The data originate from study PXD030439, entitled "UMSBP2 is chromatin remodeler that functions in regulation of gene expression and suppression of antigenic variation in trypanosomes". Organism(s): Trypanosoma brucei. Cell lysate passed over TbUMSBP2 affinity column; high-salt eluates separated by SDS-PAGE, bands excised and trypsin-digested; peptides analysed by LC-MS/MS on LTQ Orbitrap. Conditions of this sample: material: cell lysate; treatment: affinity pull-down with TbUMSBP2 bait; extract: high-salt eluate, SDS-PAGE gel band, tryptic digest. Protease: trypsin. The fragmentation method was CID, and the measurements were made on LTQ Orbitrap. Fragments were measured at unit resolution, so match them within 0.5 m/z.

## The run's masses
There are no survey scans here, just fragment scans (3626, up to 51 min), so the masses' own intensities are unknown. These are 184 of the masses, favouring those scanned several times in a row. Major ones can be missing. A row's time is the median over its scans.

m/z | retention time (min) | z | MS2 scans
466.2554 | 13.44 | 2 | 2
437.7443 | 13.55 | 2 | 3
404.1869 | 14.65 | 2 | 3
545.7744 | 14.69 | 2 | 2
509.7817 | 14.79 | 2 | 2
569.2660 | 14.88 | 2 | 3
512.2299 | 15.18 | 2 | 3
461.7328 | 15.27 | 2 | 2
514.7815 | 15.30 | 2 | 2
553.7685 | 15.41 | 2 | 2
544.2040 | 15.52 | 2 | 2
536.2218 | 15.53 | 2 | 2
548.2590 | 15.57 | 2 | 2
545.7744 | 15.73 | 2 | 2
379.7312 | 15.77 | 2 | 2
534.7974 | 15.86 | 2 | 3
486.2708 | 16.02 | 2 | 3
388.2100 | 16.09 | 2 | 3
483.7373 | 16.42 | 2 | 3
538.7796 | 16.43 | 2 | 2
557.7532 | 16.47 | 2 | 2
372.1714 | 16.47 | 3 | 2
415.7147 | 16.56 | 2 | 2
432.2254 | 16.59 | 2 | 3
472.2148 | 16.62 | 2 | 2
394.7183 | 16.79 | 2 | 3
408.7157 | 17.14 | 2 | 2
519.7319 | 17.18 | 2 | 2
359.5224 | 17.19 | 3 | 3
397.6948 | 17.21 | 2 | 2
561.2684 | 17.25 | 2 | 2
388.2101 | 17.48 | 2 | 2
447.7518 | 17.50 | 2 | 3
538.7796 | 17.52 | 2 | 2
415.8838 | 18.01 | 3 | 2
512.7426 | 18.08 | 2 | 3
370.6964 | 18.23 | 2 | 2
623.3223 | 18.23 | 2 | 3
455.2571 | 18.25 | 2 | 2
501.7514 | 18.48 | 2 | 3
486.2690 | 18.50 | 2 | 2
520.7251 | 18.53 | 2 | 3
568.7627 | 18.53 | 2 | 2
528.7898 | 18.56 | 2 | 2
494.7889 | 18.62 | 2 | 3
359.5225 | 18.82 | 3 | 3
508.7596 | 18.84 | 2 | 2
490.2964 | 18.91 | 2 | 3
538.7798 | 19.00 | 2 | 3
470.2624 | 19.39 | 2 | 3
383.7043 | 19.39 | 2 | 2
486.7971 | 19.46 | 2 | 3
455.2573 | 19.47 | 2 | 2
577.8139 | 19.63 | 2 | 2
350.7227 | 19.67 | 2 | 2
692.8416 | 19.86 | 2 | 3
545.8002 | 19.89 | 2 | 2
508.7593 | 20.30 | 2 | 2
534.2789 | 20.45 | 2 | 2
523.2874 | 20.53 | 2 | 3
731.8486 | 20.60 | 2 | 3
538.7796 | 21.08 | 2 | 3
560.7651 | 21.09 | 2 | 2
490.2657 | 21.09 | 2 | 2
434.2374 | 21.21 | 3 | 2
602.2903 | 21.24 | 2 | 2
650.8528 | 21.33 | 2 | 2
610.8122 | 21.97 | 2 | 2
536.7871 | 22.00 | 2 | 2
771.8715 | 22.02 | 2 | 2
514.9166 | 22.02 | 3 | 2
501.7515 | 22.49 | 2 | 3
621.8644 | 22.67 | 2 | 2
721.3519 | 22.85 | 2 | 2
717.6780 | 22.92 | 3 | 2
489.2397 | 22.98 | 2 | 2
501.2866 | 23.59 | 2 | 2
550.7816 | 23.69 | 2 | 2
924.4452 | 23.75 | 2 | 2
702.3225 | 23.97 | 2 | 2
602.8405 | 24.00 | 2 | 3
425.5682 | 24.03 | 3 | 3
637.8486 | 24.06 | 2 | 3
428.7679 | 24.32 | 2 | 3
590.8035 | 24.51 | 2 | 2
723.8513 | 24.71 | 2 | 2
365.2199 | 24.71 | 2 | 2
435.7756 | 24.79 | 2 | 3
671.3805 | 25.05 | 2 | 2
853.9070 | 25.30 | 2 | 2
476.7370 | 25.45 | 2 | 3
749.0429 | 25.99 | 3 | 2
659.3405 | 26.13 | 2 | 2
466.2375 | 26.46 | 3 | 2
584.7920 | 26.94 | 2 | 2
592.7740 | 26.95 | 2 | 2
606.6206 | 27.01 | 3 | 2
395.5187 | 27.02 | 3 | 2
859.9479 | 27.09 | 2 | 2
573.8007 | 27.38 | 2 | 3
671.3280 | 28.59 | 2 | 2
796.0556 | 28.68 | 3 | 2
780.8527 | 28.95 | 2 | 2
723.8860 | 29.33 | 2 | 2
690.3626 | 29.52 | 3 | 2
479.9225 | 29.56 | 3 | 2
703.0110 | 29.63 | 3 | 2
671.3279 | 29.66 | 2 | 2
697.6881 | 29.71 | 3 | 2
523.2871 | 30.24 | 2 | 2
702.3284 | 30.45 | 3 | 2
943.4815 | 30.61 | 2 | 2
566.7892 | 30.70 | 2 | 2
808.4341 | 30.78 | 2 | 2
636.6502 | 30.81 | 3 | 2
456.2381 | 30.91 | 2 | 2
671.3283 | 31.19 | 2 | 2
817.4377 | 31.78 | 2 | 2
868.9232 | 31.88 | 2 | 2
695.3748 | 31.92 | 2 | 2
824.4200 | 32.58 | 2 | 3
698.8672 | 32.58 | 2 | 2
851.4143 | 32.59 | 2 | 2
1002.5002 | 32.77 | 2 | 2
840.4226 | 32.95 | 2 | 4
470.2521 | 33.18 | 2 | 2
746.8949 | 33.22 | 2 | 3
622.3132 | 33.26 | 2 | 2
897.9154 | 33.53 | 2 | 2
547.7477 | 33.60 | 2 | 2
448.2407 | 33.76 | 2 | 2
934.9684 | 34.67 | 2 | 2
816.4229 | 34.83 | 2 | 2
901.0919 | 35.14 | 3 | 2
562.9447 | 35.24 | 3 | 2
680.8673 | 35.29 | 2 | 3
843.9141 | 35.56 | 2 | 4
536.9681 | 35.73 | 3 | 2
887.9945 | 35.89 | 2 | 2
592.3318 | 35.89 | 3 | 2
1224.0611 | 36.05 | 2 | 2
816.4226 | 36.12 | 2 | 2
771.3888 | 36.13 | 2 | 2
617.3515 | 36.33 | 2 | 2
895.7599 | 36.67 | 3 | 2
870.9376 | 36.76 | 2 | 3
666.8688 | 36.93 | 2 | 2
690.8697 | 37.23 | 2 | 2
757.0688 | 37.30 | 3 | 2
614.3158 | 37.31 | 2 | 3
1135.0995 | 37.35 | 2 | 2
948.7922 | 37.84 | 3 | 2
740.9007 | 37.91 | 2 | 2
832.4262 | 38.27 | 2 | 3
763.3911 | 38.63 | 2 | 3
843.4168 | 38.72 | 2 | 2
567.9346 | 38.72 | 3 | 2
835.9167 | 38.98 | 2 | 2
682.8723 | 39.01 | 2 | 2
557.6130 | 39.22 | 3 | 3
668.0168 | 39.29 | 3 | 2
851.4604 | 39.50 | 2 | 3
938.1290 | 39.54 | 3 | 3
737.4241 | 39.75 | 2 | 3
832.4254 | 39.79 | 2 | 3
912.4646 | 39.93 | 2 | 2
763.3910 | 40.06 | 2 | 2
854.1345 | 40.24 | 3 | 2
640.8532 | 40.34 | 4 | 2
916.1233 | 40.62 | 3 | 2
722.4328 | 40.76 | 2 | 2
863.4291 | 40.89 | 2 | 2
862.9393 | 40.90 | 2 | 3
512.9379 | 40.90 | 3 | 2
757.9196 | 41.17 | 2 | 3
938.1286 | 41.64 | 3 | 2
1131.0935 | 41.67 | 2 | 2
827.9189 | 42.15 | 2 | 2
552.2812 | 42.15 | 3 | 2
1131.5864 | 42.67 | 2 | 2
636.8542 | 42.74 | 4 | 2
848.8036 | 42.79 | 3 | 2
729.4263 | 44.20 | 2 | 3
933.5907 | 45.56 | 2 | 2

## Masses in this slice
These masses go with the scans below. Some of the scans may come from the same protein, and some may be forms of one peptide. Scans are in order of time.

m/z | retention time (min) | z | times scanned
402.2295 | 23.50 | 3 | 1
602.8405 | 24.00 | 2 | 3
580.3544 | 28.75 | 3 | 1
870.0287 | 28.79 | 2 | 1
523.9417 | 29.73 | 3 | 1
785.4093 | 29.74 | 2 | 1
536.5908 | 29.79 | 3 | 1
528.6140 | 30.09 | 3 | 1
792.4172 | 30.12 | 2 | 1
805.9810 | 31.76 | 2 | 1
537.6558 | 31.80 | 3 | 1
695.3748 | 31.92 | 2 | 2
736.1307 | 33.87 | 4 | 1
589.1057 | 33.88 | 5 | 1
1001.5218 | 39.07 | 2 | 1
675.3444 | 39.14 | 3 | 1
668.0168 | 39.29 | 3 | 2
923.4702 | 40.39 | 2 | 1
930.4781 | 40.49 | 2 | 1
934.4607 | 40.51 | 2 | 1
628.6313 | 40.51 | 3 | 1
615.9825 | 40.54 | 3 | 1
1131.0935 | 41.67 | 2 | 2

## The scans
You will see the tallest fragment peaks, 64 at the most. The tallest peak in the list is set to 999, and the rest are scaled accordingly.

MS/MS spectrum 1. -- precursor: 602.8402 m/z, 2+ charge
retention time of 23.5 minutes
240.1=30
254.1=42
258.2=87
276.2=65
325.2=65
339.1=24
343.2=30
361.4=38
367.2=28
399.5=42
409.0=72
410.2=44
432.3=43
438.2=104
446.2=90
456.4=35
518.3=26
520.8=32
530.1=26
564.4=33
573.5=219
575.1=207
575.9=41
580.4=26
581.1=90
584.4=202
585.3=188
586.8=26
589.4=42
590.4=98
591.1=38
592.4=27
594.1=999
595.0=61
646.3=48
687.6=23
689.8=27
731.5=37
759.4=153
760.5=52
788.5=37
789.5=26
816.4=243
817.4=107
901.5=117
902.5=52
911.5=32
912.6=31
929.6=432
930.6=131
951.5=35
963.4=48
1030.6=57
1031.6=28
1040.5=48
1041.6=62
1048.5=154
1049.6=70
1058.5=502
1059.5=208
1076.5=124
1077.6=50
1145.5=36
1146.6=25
Fragment ions:
- 276.2: y2 +EK
- 446.2: y4 +GL
- 951.5: y9
- 1048.5: y10 +P
- 254.1: b2 +RP
- 518.3: b4 +YT
- 589.4: b5 +A
- 646.3: b6 +G
- 759.4: b7 +L
- 816.4: b8 +G
- 929.6: b9 +L
- 1058.5: b10 +E
- 258.2: y2-H2O
- 911.5: b9-H2O
- 1040.5: b10-H2O
- 901.5: a9
- 594.1: precursor-H2O²⁺
- 760.5: b7 iso1
- 817.4: b8 iso1
- 930.6: b9 iso1
- 1049.6: y10 iso1
- 1059.5: b10 iso1
Top candidate: RPYTAGLGLEK
Conf.: 99%

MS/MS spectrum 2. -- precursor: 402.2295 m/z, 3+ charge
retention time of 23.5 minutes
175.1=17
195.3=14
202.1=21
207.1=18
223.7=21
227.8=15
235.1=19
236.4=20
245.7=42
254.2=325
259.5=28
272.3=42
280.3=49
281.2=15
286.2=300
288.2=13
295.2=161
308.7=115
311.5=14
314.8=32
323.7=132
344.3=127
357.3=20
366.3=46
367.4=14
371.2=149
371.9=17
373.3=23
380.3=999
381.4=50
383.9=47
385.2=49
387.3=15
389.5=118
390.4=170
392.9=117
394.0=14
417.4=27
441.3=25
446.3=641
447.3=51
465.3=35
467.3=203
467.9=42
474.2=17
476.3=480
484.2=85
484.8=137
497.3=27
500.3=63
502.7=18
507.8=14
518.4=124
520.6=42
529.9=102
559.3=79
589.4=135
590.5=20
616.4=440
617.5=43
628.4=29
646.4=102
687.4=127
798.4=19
Same neutral mass as scan 1, at another charge and at about the same time. Recurring here: scan 1's b2, b4, b5, b6 and y4.
Fragment ions:
- 446.3: y4
- 223.7: y4²⁺
- 559.3: y5 +L
- 280.3: y5²⁺
- 616.4: y6 +G
- 308.7: y6²⁺
- 687.4: y7 +A
- 344.3: y7²⁺
- 476.3: y9²⁺ +YT
- 254.2: b2 +RP
- 417.4: b3 +Y
- 518.4: b4 +T
- 589.4: b5 +A
- 295.2: b5²⁺
- 646.4: b6 +G
- 323.7: b6²⁺
- 380.3: b7²⁺ +L
- 465.3: b9²⁺ +GL
- 529.9: b10²⁺ +E
- 467.3: y9-H2O²⁺
- 500.3: b4-H2O
- 286.2: b5-H2O²⁺
- 628.4: b6-H2O
- 371.2: b7-H2O²⁺ or y3-H2O
- 447.3: y4 iso1
- 590.5: b5 iso1
- 617.5: y6 iso1
Top candidate: RPYTAGLGLEK
Conf.: 99%

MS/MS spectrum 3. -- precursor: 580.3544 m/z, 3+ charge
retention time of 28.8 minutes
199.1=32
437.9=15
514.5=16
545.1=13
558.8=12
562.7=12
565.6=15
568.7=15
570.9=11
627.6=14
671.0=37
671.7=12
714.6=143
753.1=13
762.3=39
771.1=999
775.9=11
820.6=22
Fragment ions:
- 671.0: y13²⁺
- 714.6: y14²⁺ +S
- 771.1: y15²⁺ +L
- 820.6: y16²⁺ +V
- 199.1: b2 +VV
Top candidate: VVLSSTGALALQQVPKK
Conf.: 90%

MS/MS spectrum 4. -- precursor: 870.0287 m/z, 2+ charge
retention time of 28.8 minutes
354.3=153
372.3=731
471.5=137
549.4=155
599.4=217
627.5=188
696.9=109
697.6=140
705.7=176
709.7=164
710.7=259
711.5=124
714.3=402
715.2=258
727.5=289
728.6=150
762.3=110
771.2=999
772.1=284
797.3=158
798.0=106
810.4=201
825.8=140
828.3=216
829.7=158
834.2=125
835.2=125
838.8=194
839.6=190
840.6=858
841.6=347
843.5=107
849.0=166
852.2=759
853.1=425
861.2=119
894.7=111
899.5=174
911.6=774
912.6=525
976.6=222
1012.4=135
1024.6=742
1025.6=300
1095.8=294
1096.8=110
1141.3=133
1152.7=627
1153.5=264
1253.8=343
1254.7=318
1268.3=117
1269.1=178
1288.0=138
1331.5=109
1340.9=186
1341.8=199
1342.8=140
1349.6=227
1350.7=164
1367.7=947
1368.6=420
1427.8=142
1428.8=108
Fragment ions:
- 372.3: y3 +PKK
- 471.5: y4 +V
- 599.4: y5 +Q
- 727.5: y6 +Q
- 840.6: y7 +L
- 911.6: y8 +A
- 1024.6: y9 +L
- 1095.8: y10 +A
- 1152.7: y11 +G
- 1253.8: y12 +T
- 627.5: y12²⁺
- 1340.9: y13 +S
- 1427.8: y14 +S
- 714.3: y14²⁺
- 771.2: y15²⁺ +L
- 899.5: b10
- 1367.7: b14
- 354.3: y3-H2O
- 810.4: b9-H2O
- 861.2: precursor-H2O²⁺
- 728.6: y6 iso1
- 841.6: y7 iso1
- 912.6: y8 iso1
- 1025.6: y9 iso1
- 1096.8: y10 iso1
- 1153.5: y11 iso1
- 1254.7: y12 iso1
- 1368.6: b14 iso1
- 1428.8: y14 iso1
Top candidate: VVLSSTGALALQQVPKK
Conf.: 99%

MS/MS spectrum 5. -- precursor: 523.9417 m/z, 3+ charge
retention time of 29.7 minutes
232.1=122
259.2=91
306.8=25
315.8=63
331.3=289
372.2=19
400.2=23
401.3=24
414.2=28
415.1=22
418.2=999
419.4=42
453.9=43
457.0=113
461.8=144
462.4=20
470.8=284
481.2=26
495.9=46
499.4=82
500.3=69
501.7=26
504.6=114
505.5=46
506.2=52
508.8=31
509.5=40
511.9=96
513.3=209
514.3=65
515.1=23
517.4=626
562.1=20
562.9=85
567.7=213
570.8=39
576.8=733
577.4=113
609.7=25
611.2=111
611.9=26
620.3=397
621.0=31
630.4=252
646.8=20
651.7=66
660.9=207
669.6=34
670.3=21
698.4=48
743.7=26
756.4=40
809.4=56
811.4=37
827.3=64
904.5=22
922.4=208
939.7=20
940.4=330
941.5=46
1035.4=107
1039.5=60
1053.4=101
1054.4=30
Fragment ions:
- 232.1: y2 +GR
- 331.3: y3 +V
- 418.2: y4 +S
- 517.4: y5 +V
- 259.2: y5²⁺
- 630.4: y6 +L
- 756.4: b6
- 827.3: b7 +A
- 414.2: b7²⁺
- 940.4: b8 +L
- 470.8: b8²⁺
- 1053.4: b9 +L
- 576.8: b10²⁺ +V
- 620.3: b11²⁺ +S
- 698.4: b13²⁺ +VG
- 400.2: y4-H2O
- 401.3: y4-NH3
- 499.4: y5-H2O
- 922.4: b8-H2O
- 461.8: b8-H2O²⁺
- 1035.4: b9-H2O
- 567.7: b10-H2O²⁺
- 660.9: b12-H2O²⁺
- 419.4: y4 iso1
- 941.5: b8 iso1
- 1054.4: b9 iso1
Top candidate: ETLHC[+57.0215]DALLVSVGR
Conf.: 99%

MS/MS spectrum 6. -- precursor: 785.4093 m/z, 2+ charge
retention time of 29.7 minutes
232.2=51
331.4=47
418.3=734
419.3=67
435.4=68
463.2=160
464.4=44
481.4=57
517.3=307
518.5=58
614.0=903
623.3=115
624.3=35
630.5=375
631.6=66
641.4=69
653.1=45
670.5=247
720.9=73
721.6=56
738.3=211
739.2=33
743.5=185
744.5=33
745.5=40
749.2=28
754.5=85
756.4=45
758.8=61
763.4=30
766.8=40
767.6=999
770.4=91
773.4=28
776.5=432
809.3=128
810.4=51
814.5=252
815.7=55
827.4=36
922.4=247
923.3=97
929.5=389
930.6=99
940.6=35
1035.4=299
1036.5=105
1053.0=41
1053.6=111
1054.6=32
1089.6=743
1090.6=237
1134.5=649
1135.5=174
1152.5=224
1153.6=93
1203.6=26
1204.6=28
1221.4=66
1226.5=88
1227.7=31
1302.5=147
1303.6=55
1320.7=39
The same neutral mass as scan 5, at another charge and at about the same time. The peaks in common include that scan's b6, b7, b9, y2, y3, y4, y5 and y6.
Fragment ions:
- 232.2: y2 +GR
- 331.4: y3 +V
- 418.3: y4 +S
- 517.3: y5 +V
- 630.5: y6 +L
- 743.5: y7 +L
- 814.5: y8 +A
- 929.5: y9 +D
- 1089.6: y10 +C[+57.0215]
- 1226.5: y11 +H
- 614.0: y11²⁺
- 670.5: y12²⁺ +L
- 720.9: y13²⁺ +T
- 481.4: b4
- 641.4: b5 +C[+57.0215]
- 756.4: b6 +D
- 827.4: b7 +A
- 1053.6: b9 +LL
- 1152.5: b10 +V
- 463.2: b4-H2O
- 623.3: b5-H2O
- 738.3: b6-H2O
- 809.3: b7-H2O
- 922.4: b8-H2O
- 1134.5: b10-H2O
- 1320.7: b12-H2O
- 776.5: precursor-H2O²⁺
- 419.3: y4 iso1
- 464.4: b4-H2O iso1
- 518.5: y5 iso1
- 631.6: y6 iso1
- 739.2: b6-H2O iso1
- 744.5: y7 iso1
- 810.4: b7-H2O iso1
- 815.7: y8 iso1
- 923.3: b8-H2O iso1
- 930.6: y9 iso1
- 1054.6: b9 iso1
- 1090.6: y10 iso1
- 1135.5: b10-H2O iso1
- 1153.6: b10 iso1
- 1227.7: y11 iso1
Top candidate: ETLHC[+57.0215]DALLVSVGR
Conf.: 99%

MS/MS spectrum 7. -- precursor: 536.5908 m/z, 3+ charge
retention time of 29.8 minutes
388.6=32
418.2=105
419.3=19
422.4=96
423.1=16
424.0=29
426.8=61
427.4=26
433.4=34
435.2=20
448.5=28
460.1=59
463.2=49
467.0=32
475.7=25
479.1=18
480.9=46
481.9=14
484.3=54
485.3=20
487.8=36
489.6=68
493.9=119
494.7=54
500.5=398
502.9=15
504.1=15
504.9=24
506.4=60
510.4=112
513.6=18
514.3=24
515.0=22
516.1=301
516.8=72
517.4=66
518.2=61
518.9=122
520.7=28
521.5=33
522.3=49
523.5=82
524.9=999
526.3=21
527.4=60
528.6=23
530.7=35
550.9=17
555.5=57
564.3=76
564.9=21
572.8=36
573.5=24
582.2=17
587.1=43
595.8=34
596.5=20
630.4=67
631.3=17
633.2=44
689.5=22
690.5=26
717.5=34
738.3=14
Fragment ions:
- 418.2: y4
- 422.4: y11³⁺
- 493.9: y13³⁺ +TL
- 419.3: y4 iso1
Top candidate: ETLHC[+57.0215]DALLVSVGR plus a calcium ion in place of two protons (+37.947 Da), site not determined
Conf.: 90%

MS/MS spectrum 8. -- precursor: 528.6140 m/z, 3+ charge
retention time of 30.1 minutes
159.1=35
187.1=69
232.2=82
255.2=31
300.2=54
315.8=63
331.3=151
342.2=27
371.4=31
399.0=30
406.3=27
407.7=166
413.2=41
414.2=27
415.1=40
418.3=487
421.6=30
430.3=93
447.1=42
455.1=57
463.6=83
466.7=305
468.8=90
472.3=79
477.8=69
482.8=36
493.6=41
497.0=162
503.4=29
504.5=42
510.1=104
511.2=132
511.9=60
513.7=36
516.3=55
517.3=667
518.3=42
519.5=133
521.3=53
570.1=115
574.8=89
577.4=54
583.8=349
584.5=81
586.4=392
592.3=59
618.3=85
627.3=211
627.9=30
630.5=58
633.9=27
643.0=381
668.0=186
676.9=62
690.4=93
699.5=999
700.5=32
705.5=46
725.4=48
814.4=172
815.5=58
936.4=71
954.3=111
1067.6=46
Fragment ions: no ion series assigned
Top candidate: no reliable match

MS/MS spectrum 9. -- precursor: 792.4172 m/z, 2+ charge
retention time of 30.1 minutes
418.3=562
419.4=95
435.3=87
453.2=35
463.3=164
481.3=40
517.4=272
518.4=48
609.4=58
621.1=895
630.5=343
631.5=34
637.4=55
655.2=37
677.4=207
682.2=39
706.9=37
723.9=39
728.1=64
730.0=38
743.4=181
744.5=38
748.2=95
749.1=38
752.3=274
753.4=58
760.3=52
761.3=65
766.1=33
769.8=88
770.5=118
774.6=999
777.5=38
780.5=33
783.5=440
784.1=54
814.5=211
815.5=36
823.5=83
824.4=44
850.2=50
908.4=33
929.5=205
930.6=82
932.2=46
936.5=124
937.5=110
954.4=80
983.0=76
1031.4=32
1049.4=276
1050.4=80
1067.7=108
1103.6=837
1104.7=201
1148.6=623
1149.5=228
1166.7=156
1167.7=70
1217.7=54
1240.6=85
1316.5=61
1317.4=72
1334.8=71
Against scan 6, this peptide measures about 14.02 Da heavier. The peaks in common include that scan's b4, y4, y5, y6, y7, y8 and y9. Shifted by that mass: that scan's b5 to 655.2, b6 to 770.5, b9 to 1067.7, b10 to 1166.7, y10 to 1103.6.
Fragment ions:
- 418.3: y4
- 517.4: y5 +V
- 630.5: y6 +L
- 743.4: y7 +L
- 814.5: y8 +A
- 929.5: y9 +D
- 1103.6: y10 +C[+71.0371]
- 1240.6: y11 +H
- 621.1: y11²⁺
- 728.1: y13²⁺ +TL
- 481.3: b4
- 655.2: b5 +C[+71.0371]
- 770.5: b6 +D
- 954.4: b8 +AL
- 1067.7: b9 +L
- 1166.7: b10 +V
- 463.3: b4-H2O
- 637.4: b5-H2O
- 752.3: b6-H2O
- 823.5: b7-H2O
- 936.5: b8-H2O
- 1148.6: b10-H2O
- 1334.8: b12-H2O
- 453.2: a4
- 783.5: precursor-H2O²⁺
- 419.4: y4 iso1
- 518.4: y5 iso1
- 631.5: y6 iso1
- 744.5: y7 iso1
- 753.4: b6-H2O iso1
- 815.5: y8 iso1
- 824.4: b7-H2O iso1
- 930.6: y9 iso1
- 1104.7: y10 iso1
- 1149.5: b10-H2O iso1
- 1167.7: b10 iso1
Top candidate: ETLHC[+71.0371]DALLVSVGR
Conf.: 90%

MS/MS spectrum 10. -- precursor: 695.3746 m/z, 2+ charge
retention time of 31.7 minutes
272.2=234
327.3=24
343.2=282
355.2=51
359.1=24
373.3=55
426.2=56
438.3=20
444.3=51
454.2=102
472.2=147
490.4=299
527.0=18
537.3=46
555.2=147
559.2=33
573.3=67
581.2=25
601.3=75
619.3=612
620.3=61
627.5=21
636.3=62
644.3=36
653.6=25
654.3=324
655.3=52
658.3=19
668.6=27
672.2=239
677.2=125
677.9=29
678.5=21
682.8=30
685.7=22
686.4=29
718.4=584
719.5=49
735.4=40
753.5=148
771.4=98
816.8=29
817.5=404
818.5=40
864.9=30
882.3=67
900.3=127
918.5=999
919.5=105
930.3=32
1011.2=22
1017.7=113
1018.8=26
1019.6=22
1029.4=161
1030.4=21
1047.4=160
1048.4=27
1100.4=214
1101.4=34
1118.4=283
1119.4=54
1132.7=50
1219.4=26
Fragment ions:
- 272.2: y2 +PR
- 343.2: y3 +A
- 490.4: y4 +F
- 619.3: y5 +E
- 718.4: y6 +V
- 817.5: y7 +V
- 918.5: y8 +T
- 1017.7: y9 +V
- 1132.7: y10 +D
- 373.3: b4
- 472.2: b5 +V
- 573.3: b6 +T
- 672.2: b7 +V
- 771.4: b8 +V
- 900.3: b9 +E
- 1047.4: b10 +F
- 355.2: b4-H2O
- 454.2: b5-H2O
- 555.2: b6-H2O
- 654.3: b7-H2O
- 753.5: b8-H2O
- 1029.4: b10-H2O
- 1100.4: b11-H2O
- 444.3: a5
- 686.4: precursor-H2O²⁺
- 620.3: y5 iso1
- 655.3: b7-H2O iso1
- 719.5: y6 iso1
- 818.5: y7 iso1
- 919.5: y8 iso1
- 1018.8: y9 iso1
- 1030.4: b10-H2O iso1
- 1048.4: b10 iso1
- 1101.4: b11-H2O iso1
Top candidate: LGSDVTVVEFAPR
Conf.: 99%

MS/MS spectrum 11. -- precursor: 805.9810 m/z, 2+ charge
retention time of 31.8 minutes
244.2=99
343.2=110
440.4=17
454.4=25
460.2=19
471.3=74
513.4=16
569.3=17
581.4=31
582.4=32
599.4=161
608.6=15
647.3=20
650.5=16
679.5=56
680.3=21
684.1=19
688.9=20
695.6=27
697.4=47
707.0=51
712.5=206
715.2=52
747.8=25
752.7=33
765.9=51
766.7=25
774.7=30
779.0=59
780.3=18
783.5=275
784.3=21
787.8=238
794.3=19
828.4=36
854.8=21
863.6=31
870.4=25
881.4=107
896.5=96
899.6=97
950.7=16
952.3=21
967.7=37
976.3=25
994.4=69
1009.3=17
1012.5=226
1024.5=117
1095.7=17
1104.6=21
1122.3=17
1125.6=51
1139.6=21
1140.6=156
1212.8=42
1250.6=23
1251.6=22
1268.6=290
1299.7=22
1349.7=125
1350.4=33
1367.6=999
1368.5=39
Compared with scan 4, the neutral mass is about 128.10 Da lighter. Shared peaks include scan 4's b10 and b14. Shifted by that mass: that scan's y3 to 244.2 (y2 here), y4 to 343.2 (y3 here), y5 to 471.3 (y4 here), y6 to 599.4 (y5 here), y7 to 712.5 (y6 here).
Fragment ions:
- 244.2: y2 +PK
- 343.2: y3 +V
- 471.3: y4 +Q
- 599.4: y5 +Q
- 712.5: y6 +L
- 783.5: y7 +A
- 896.5: y8 +L
- 967.7: y9 +A
- 1024.5: y10 +G
- 1125.6: y11 +T
- 1212.8: y12 +S
- 1299.7: y13 +S
- 707.0: y14²⁺ +L
- 715.2: b8
- 828.4: b9 +L
- 899.6: b10 +A
- 1012.5: b11 +L
- 1140.6: b12 +Q
- 1268.6: b13 +Q
- 1367.6: b14 +V
- 581.4: y5-H2O
- 582.4: y5-NH3
- 569.3: b6-H2O
- 697.4: b8-H2O
- 881.4: b10-H2O
- 1250.6: b13-H2O
- 1349.7: b14-H2O
- 784.3: y7 iso1
- 1368.5: b14 iso1
Top candidate: VVLSSTGALALQQVPK
Conf.: 99%

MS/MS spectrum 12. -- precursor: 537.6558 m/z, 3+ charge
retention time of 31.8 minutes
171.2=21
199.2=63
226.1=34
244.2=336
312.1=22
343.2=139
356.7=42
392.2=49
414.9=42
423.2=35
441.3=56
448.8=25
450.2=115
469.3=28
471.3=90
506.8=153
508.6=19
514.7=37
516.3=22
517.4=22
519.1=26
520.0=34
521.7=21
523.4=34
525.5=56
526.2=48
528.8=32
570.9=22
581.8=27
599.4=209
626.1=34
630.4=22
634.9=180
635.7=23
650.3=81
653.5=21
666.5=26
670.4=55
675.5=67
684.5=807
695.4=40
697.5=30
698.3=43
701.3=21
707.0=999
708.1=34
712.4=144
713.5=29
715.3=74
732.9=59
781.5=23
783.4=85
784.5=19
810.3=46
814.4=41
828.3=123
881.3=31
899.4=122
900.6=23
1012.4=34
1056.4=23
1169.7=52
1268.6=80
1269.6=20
The same neutral mass as scan 11, in a different charge state and at about the same time. The peaks in common include that scan's b10, y2, y3, y4, y5, y6, y7 and y14²⁺.
Fragment ions:
- 244.2: y2 +PK
- 343.2: y3 +V
- 471.3: y4 +Q
- 599.4: y5 +Q
- 712.4: y6 +L
- 356.7: y6²⁺
- 783.4: y7 +A
- 392.2: y7²⁺
- 448.8: y8²⁺ +L
- 650.3: y13²⁺
- 707.0: y14²⁺ +L
- 199.2: b2 +VV
- 312.1: b3 +L
- 715.3: b8
- 828.3: b9 +L
- 414.9: b9²⁺
- 899.4: b10 +A
- 450.2: b10²⁺
- 506.8: b11²⁺ +L
- 570.9: b12²⁺ +Q
- 634.9: b13²⁺ +Q
- 684.5: b14²⁺ +V
- 732.9: b15²⁺ +P
- 226.1: y2-H2O
- 695.4: y6-NH3
- 441.3: b10-H2O²⁺
- 713.5: y6 iso1
- 784.5: y7 iso1
- 900.6: b10 iso1
Top candidate: VVLSSTGALALQQVPK
Conf.: 99%

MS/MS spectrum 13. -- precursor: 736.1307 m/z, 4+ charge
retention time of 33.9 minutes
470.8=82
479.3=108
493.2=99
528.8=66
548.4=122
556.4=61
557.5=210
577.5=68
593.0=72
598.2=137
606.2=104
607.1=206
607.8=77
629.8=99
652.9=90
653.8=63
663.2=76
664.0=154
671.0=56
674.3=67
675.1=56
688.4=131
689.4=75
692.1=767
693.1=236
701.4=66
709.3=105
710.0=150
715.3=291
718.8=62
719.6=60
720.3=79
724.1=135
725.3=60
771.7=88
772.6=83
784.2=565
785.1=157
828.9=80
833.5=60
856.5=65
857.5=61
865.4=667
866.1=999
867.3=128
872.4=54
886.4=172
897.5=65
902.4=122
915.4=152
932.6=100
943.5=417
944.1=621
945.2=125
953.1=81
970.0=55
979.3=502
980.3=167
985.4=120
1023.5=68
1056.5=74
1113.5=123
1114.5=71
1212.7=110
Fragment ions:
- 897.5: y8
- 556.4: y10²⁺ +VD
- 692.1: y13²⁺ +GDV
- 784.2: y15²⁺ +AI
- 865.4: y16²⁺ +Y
- 943.5: y18²⁺ +GV
- 979.3: y19²⁺ +A
- 886.4: b8
- 985.4: b9 +V
- 493.2: b9²⁺
- 1056.5: b10 +A
- 528.8: b10²⁺
- 1113.5: b11 +G
- 557.5: b11²⁺
- 1212.7: b12 +V
- 607.1: b12²⁺
- 688.4: b13²⁺ +Y
- 724.1: b14²⁺ or y21³⁺
- 1114.5: b11 iso1
Top candidate: IGSHFETNVAGVYAIGDVVDKGPM[+15.9949]LAHK
Conf.: 99%

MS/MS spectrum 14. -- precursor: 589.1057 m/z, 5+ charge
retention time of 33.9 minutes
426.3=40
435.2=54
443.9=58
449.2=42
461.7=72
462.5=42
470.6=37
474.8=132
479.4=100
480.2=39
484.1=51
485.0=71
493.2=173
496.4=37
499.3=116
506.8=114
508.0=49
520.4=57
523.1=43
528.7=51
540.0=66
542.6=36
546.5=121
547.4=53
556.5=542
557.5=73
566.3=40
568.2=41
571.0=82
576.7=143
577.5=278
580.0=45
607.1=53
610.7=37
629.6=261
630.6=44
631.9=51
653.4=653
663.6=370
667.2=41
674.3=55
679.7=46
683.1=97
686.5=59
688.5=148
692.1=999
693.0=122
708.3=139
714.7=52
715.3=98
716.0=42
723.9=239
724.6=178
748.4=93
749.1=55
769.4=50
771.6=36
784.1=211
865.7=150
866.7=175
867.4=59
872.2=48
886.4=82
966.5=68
Same neutral mass as scan 13, at another charge and at about the same time. Shared peaks include that scan's b8, b9²⁺, b13²⁺, y10²⁺, y13²⁺, y15²⁺ and y16²⁺.
Fragment ions:
- 769.4: y7
- 506.8: y9²⁺ +DK
- 556.5: y10²⁺ +V
- 663.6: y12²⁺ +DV
- 692.1: y13²⁺ +G
- 748.4: y14²⁺ +I
- 784.1: y15²⁺ +A
- 865.7: y16²⁺ +Y
- 577.5: y16³⁺
- 629.6: y18³⁺ +GV
- 886.4: b8
- 493.2: b9²⁺ +V
- 688.5: b13²⁺
- 723.9: b14²⁺ +A
- 866.7: b17²⁺ +IGD
- 653.4: y19³⁺ or b6-H2O
Top candidate: IGSHFETNVAGVYAIGDVVDKGPM[+15.9949]LAHK
Conf.: 98%

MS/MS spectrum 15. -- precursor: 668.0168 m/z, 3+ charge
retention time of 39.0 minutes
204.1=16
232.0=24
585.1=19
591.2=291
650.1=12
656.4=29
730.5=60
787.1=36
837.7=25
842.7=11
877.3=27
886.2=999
Fragment ions:
- 730.5: y14²⁺
- 787.1: y15²⁺ +L
- 837.7: y16²⁺ +T
- 886.2: y17²⁺ +P
- 591.2: y17³⁺
- 232.0: b2 +C[+57.0215]A
- 204.1: a2
Top candidate: C[+57.0215]APTLDSDVTDALVGALKR
Conf.: 60%

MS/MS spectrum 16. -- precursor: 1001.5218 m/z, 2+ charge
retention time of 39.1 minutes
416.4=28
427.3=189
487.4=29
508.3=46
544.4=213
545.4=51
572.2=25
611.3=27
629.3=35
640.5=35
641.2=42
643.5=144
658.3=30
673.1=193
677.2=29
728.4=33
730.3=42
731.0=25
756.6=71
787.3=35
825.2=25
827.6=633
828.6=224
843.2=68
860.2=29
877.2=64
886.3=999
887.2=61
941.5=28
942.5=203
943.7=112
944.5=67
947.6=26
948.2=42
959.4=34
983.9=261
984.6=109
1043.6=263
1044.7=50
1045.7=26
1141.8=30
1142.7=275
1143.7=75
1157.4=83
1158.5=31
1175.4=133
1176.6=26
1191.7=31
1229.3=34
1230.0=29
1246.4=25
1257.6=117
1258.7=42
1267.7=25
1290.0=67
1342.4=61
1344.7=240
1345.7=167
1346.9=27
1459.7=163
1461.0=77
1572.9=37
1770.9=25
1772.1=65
Fragment ions:
- 416.4: y3 +LKR
- 487.4: y4 +A
- 544.4: y5 +G
- 643.5: y6 +V
- 756.6: y7 +L
- 827.6: y8 +A
- 942.5: y9 +D
- 1043.6: y10 +T
- 1142.7: y11 +V
- 1257.6: y12 +D
- 629.3: y12²⁺
- 1344.7: y13 +S
- 673.1: y13²⁺
- 1459.7: y14 +D
- 1572.9: y15 +L
- 1770.9: y17 +PT
- 886.3: y17²⁺
- 658.3: b6
- 860.2: b8 +SD
- 959.4: b9 +V
- 1175.4: b11 +TD
- 1246.4: b12 +A
- 941.5: b9-H2O
- 1157.4: b11-H2O
- 545.4: y5 iso1
- 828.6: y8 iso1
- 943.7: y9 iso1
- 1044.7: y10 iso1
- 1143.7: y11 iso1
- 1158.5: b11-H2O iso1
- 1176.6: b11 iso1
- 1258.7: y12 iso1
- 1345.7: y13 iso1
Top candidate: C[+57.0215]APTLDSDVTDALVGALKR
Conf.: 99%

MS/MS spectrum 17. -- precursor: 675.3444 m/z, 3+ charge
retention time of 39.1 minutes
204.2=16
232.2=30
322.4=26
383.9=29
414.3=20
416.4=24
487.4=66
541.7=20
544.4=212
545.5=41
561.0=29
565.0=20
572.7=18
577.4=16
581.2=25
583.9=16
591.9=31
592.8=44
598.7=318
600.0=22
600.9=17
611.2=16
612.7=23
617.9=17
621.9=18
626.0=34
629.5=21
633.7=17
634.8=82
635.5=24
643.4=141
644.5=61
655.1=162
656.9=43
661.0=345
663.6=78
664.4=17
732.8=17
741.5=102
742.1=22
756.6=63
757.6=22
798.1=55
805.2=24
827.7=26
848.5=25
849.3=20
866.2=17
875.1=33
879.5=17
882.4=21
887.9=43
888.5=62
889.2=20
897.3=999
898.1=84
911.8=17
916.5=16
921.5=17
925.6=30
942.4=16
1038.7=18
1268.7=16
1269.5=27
Relative to scan 16, this peptide measures about 21.98 Da heavier. The peaks in common include that scan's y3, y4, y5, y6, y7 and y8. Moved by the same mass, divided by the ion's charge: that scan's b8 to 882.4, y17²⁺ to 897.3.
Fragment ions:
- 416.4: y3 +LKR
- 487.4: y4 +A
- 544.4: y5 +G
- 643.4: y6 +V
- 322.4: y6²⁺
- 756.6: y7 +L
- 827.7: y8 +A
- 741.5: y14²⁺
- 798.1: y15²⁺ +L
- 848.5: y16²⁺ +T
- 897.3: y17²⁺ +P
- 598.7: y17³⁺
- 232.2: b2 +C[+57.0215]A
- 882.4: b8
- 541.7: b10²⁺ +VT
- 634.8: b12²⁺ +DA
- 545.5: y5 iso1
- 644.5: y6 iso1
- 757.6: y7 iso1
Top candidate: C[+57.0215]APTLDSDVTDALVGALKR + a sodium ion in place of a proton (+21.982 Da) (site open)
Conf.: 90%

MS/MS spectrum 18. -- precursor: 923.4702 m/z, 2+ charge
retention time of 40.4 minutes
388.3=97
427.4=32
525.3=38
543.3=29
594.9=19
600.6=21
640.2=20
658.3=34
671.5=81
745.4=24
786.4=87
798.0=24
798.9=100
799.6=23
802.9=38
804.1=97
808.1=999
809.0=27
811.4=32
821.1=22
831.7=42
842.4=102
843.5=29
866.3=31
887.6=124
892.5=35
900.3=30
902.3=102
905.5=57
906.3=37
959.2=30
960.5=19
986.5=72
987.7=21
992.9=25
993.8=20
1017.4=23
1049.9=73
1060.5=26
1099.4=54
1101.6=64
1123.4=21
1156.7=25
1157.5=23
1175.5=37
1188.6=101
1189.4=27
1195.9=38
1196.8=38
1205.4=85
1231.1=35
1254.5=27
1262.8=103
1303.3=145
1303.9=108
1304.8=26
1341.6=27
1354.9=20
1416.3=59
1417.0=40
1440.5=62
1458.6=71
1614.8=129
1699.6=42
Compared with scan 16, the neutral mass is about 156.10 Da lighter. The peaks in common include that scan's b6, b9 and b11. Moved by the same mass: that scan's y5 to 388.3 (y4 here), y8 to 671.5 (y7 here), y9 to 786.4 (y8 here), y10 to 887.6 (y9 here), y11 to 986.5 (y10 here).
Fragment ions:
- 388.3: y4
- 671.5: y7 +ALV
- 786.4: y8 +D
- 887.6: y9 +T
- 986.5: y10 +V
- 1101.6: y11 +D
- 1188.6: y12 +S
- 1614.8: y16
- 808.1: y16²⁺
- 543.3: b5
- 658.3: b6 +D
- 745.4: b7 +S
- 959.2: b9 +DV
- 1060.5: b10 +T
- 1175.5: b11 +D
- 1458.6: b14 +ALV
- 1699.6: b17 +GAL
- 798.9: y16-H2O²⁺
- 525.3: b5-H2O
- 640.2: b6-H2O
- 842.4: b8-H2O
- 1341.6: b13-H2O
Top candidate: C[+57.0215]APTLDSDVTDALVGALK
Conf.: 99%

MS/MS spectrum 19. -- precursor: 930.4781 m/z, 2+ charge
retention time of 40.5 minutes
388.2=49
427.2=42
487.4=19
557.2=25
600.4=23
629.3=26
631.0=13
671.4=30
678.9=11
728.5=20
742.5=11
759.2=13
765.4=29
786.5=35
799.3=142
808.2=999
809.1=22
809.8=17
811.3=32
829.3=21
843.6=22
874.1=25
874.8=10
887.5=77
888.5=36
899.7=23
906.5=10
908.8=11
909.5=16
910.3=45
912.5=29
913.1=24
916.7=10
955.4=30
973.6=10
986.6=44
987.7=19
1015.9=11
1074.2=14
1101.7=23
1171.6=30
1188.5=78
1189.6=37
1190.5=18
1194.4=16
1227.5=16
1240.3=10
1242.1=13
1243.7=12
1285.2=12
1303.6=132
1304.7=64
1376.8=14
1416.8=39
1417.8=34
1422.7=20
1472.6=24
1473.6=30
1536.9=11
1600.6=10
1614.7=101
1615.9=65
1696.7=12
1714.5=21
Against scan 18, the neutral mass is about 14.02 Da heavier. The peaks in common include that scan's y7, y8, y9, y10, y11, y12, y16 and y16²⁺. Shifted by that mass: that scan's b5 to 557.2, b14 to 1472.6.
Fragment ions:
- 388.2: y4
- 600.4: y6 +LV
- 671.4: y7 +A
- 786.5: y8 +D
- 887.5: y9 +T
- 986.6: y10 +V
- 1101.7: y11 +D
- 1188.5: y12 +S
- 1303.6: y13 +D
- 1416.8: y14 +L
- 1614.7: y16 +PT
- 808.2: y16²⁺
- 843.6: y17²⁺ +A
- 557.2: b5
- 874.1: b8 +DSD
- 1472.6: b14
- 955.4: b9-H2O
- 799.3: y16-H2O²⁺ or y16-NH3²⁺
- 888.5: y9 iso1
- 987.7: y10 iso1
- 1304.7: y13 iso1
- 1417.8: y14 iso1
Top candidate: C[+71.0371]APTLDSDVTDALVGALK
Conf.: 90%

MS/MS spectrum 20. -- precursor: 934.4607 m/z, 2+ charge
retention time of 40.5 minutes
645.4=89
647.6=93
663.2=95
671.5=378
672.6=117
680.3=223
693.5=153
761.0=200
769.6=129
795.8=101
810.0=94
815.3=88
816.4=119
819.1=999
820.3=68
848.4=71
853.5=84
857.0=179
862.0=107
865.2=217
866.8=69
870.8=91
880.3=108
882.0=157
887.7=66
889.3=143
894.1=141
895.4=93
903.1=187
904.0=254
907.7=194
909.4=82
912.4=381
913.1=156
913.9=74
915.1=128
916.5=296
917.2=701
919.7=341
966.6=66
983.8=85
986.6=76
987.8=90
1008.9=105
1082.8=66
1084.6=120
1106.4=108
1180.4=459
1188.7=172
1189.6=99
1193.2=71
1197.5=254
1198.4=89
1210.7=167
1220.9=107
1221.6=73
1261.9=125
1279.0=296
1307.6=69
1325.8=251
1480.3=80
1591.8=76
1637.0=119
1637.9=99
Fragment ions:
- 671.5: y7
- 887.7: y9 +TD
- 986.6: y10 +V
- 1188.7: y12 +SD
- 1325.8: y13 +D[+21.9819]
- 819.1: y16²⁺ +PTL
- 680.3: b6
- 1197.5: b11
- 1084.6: y11-NH3
- 1307.6: y13-H2O
- 1591.8: b16-NH3
- 672.6: y7 iso1
- 1189.6: y12 iso1
- 1198.4: b11 iso1
Top candidate: C[+57.0215]APTLDSDVTDALVGALK + a sodium ion in place of a proton (+21.982 Da) (site open)
Conf.: 40%

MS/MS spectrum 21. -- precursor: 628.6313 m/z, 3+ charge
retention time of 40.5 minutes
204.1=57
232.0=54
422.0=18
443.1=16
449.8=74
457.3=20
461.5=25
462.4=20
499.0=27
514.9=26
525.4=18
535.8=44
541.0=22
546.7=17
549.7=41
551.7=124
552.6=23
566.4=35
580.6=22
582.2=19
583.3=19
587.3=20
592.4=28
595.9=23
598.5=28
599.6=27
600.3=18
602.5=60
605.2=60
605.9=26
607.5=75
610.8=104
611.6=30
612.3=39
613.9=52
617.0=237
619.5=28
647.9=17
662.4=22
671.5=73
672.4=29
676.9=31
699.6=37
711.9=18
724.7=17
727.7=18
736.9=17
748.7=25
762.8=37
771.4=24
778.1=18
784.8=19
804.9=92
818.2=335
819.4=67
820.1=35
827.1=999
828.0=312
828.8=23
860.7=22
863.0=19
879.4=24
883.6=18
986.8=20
Fragment ions:
- 613.9: y12²⁺
- 827.1: y16²⁺
- 232.0: b2 +C[+57.0215]A
- 549.7: b10²⁺
- 818.2: y16-H2O²⁺
- 204.1: a2
Top candidate: C[+57.0215]APTLDSDVTDALVGALK with a calcium ion in place of two protons (+37.947 Da); the site is not settled
Conf.: 40%

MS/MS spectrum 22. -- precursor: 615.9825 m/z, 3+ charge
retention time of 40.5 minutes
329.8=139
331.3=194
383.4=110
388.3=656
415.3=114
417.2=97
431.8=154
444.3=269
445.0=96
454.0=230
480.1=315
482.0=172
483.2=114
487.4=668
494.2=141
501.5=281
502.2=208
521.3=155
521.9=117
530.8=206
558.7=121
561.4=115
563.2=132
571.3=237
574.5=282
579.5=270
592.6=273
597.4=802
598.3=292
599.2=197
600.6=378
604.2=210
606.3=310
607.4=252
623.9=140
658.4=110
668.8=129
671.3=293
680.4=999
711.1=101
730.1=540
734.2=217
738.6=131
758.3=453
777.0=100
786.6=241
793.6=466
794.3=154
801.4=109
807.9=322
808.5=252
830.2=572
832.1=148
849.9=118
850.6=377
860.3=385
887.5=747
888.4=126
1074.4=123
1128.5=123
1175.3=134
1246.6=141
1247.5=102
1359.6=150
The same neutral mass as scan 18, at another charge and at about the same time. Shared peaks include that scan's b6, y4, y8, y9 and y16²⁺.
Fragment ions:
- 331.3: y3 +ALK
- 388.3: y4 +G
- 487.4: y5 +V
- 600.6: y6 +L
- 786.6: y8 +DA
- 887.5: y9 +T
- 444.3: y9²⁺
- 494.2: y10²⁺ +V
- 807.9: y16²⁺
- 658.4: b6
- 860.3: b8 +SD
- 480.1: b9²⁺ +V
- 530.8: b10²⁺ +T
- 1246.6: b12 +DA
- 623.9: b12²⁺
- 1359.6: b13 +L
- 680.4: b13²⁺
- 730.1: b14²⁺ +V
- 758.3: b15²⁺ +G
- 794.3: b16²⁺ +A
- 850.6: b17²⁺ +L
- 521.9: b10-H2O²⁺
- 579.5: b11-H2O²⁺
- 671.3: y7 or b13-H2O²⁺
- 888.4: y9 iso1
- 1247.5: b12 iso1
Top candidate: C[+57.0215]APTLDSDVTDALVGALK
Conf.: 99%

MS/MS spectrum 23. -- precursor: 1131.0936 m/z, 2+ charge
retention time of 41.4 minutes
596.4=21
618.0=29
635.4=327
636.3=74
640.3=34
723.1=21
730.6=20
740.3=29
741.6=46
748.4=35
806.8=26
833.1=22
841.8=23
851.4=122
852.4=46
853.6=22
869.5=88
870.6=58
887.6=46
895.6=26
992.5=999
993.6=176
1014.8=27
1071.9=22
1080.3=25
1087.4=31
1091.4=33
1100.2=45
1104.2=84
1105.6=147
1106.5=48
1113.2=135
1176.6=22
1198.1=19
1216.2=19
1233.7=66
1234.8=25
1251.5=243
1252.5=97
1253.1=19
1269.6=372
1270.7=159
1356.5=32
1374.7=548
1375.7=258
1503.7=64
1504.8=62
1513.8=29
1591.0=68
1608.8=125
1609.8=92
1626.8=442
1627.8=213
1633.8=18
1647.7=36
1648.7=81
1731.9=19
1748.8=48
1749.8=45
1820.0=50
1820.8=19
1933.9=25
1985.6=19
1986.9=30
Fragment ions:
- 635.4: y5
- 748.4: y6 +L
- 895.6: y7 +F
- 992.5: y8 +P
- 1105.6: y9 +L
- 1176.6: y10 +A
- 1374.7: y12 +PT
- 1503.7: y13 +E
- 1591.0: y14 +S
- 1647.7: y15 +G
- 1748.8: y16 +T
- 1820.0: y17 +A
- 887.6: b9
- 1269.6: b13
- 1513.8: b15 +PF
- 1626.8: b16 +L
- 1731.9: y16-NH3
- 596.4: b6-H2O
- 740.3: b8-H2O
- 869.5: b9-H2O
- 1251.5: b13-H2O
- 1608.8: b16-H2O
- 636.3: y5 iso1
- 993.6: y8 iso1
- 1106.5: y9 iso1
- 1252.5: b13-H2O iso1
- 1270.7: b13 iso1
- 1375.7: y12 iso1
- 1504.8: y13 iso1
- 1627.8: b16 iso1
- 1749.8: y16 iso1
Top candidate: NTIIATGSEPTALPFLPFDEK
Conf.: 99%

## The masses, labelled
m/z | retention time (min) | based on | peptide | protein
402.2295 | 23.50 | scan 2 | RPYTAGLGLEK | Dihydrolipoyl dehydrogenase (Q04933)
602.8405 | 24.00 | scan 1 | RPYTAGLGLEK | Dihydrolipoyl dehydrogenase (Q04933)
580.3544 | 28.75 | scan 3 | VVLSSTGALALQQVPKK | Dihydrolipoyl dehydrogenase (Q04933)
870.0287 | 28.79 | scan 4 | VVLSSTGALALQQVPKK | Dihydrolipoyl dehydrogenase (Q04933)
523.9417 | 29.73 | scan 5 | ETLHC[+57.0215]DALLVSVGR | Dihydrolipoyl dehydrogenase (Q04933)
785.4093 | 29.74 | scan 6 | ETLHC[+57.0215]DALLVSVGR | Dihydrolipoyl dehydrogenase (Q04933)
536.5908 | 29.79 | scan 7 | ETLHC[+57.0215]DALLVSVGR with a calcium ion in place of two protons (+37.947 Da); the site is not settled | Dihydrolipoyl dehydrogenase (Q04933)
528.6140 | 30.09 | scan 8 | unlabelled | -
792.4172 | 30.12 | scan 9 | ETLHC[+71.0371]DALLVSVGR | Dihydrolipoyl dehydrogenase (Q04933)
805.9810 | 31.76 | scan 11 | VVLSSTGALALQQVPK | Dihydrolipoyl dehydrogenase (Q04933)
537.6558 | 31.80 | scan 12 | VVLSSTGALALQQVPK | Dihydrolipoyl dehydrogenase (Q04933)
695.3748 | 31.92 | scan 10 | LGSDVTVVEFAPR | Dihydrolipoyl dehydrogenase (Q04933)
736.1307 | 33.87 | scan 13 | IGSHFETNVAGVYAIGDVVDKGPM[+15.9949]LAHK | Dihydrolipoyl dehydrogenase (Q04933)
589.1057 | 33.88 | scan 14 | IGSHFETNVAGVYAIGDVVDKGPM[+15.9949]LAHK | Dihydrolipoyl dehydrogenase (Q04933)
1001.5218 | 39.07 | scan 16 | C[+57.0215]APTLDSDVTDALVGALKR | Dihydrolipoyl dehydrogenase (Q04933)
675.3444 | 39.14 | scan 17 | C[+57.0215]APTLDSDVTDALVGALKR + a sodium ion in place of a proton (+21.982 Da) (site open) | Dihydrolipoyl dehydrogenase (Q04933)
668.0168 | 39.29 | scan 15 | C[+57.0215]APTLDSDVTDALVGALKR (uncertain) | Dihydrolipoyl dehydrogenase (Q04933), if the peptide is right
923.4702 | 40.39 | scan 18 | C[+57.0215]APTLDSDVTDALVGALK | Dihydrolipoyl dehydrogenase (Q04933)
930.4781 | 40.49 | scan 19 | C[+71.0371]APTLDSDVTDALVGALK | Dihydrolipoyl dehydrogenase (Q04933)
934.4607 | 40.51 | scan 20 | C[+57.0215]APTLDSDVTDALVGALK with a sodium ion in place of a proton (+21.982 Da) (unlocalised) (only a guess) | Dihydrolipoyl dehydrogenase (Q04933), if the peptide is right
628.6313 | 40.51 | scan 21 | C[+57.0215]APTLDSDVTDALVGALK, carrying a calcium ion in place of two protons (+37.947 Da) at an undetermined site (only a guess) | Dihydrolipoyl dehydrogenase (Q04933), if the peptide is right
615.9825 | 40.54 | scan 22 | C[+57.0215]APTLDSDVTDALVGALK | Dihydrolipoyl dehydrogenase (Q04933)
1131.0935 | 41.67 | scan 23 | NTIIATGSEPTALPFLPFDEK | Dihydrolipoyl dehydrogenase (Q04933)

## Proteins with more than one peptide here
- Scans 1, 2, 3, 4, 5, 6, 7, 9, 10, 11, 12, 13, 14, 16, 17, 18, 19, 22 and 23: 9 peptides of Dihydrolipoyl dehydrogenase (Q04933). These scans cover residues 148-185, 205-236, 272-296 and 309-336 of its 479 residues. Scans 15, 20 and 21 may belong here too.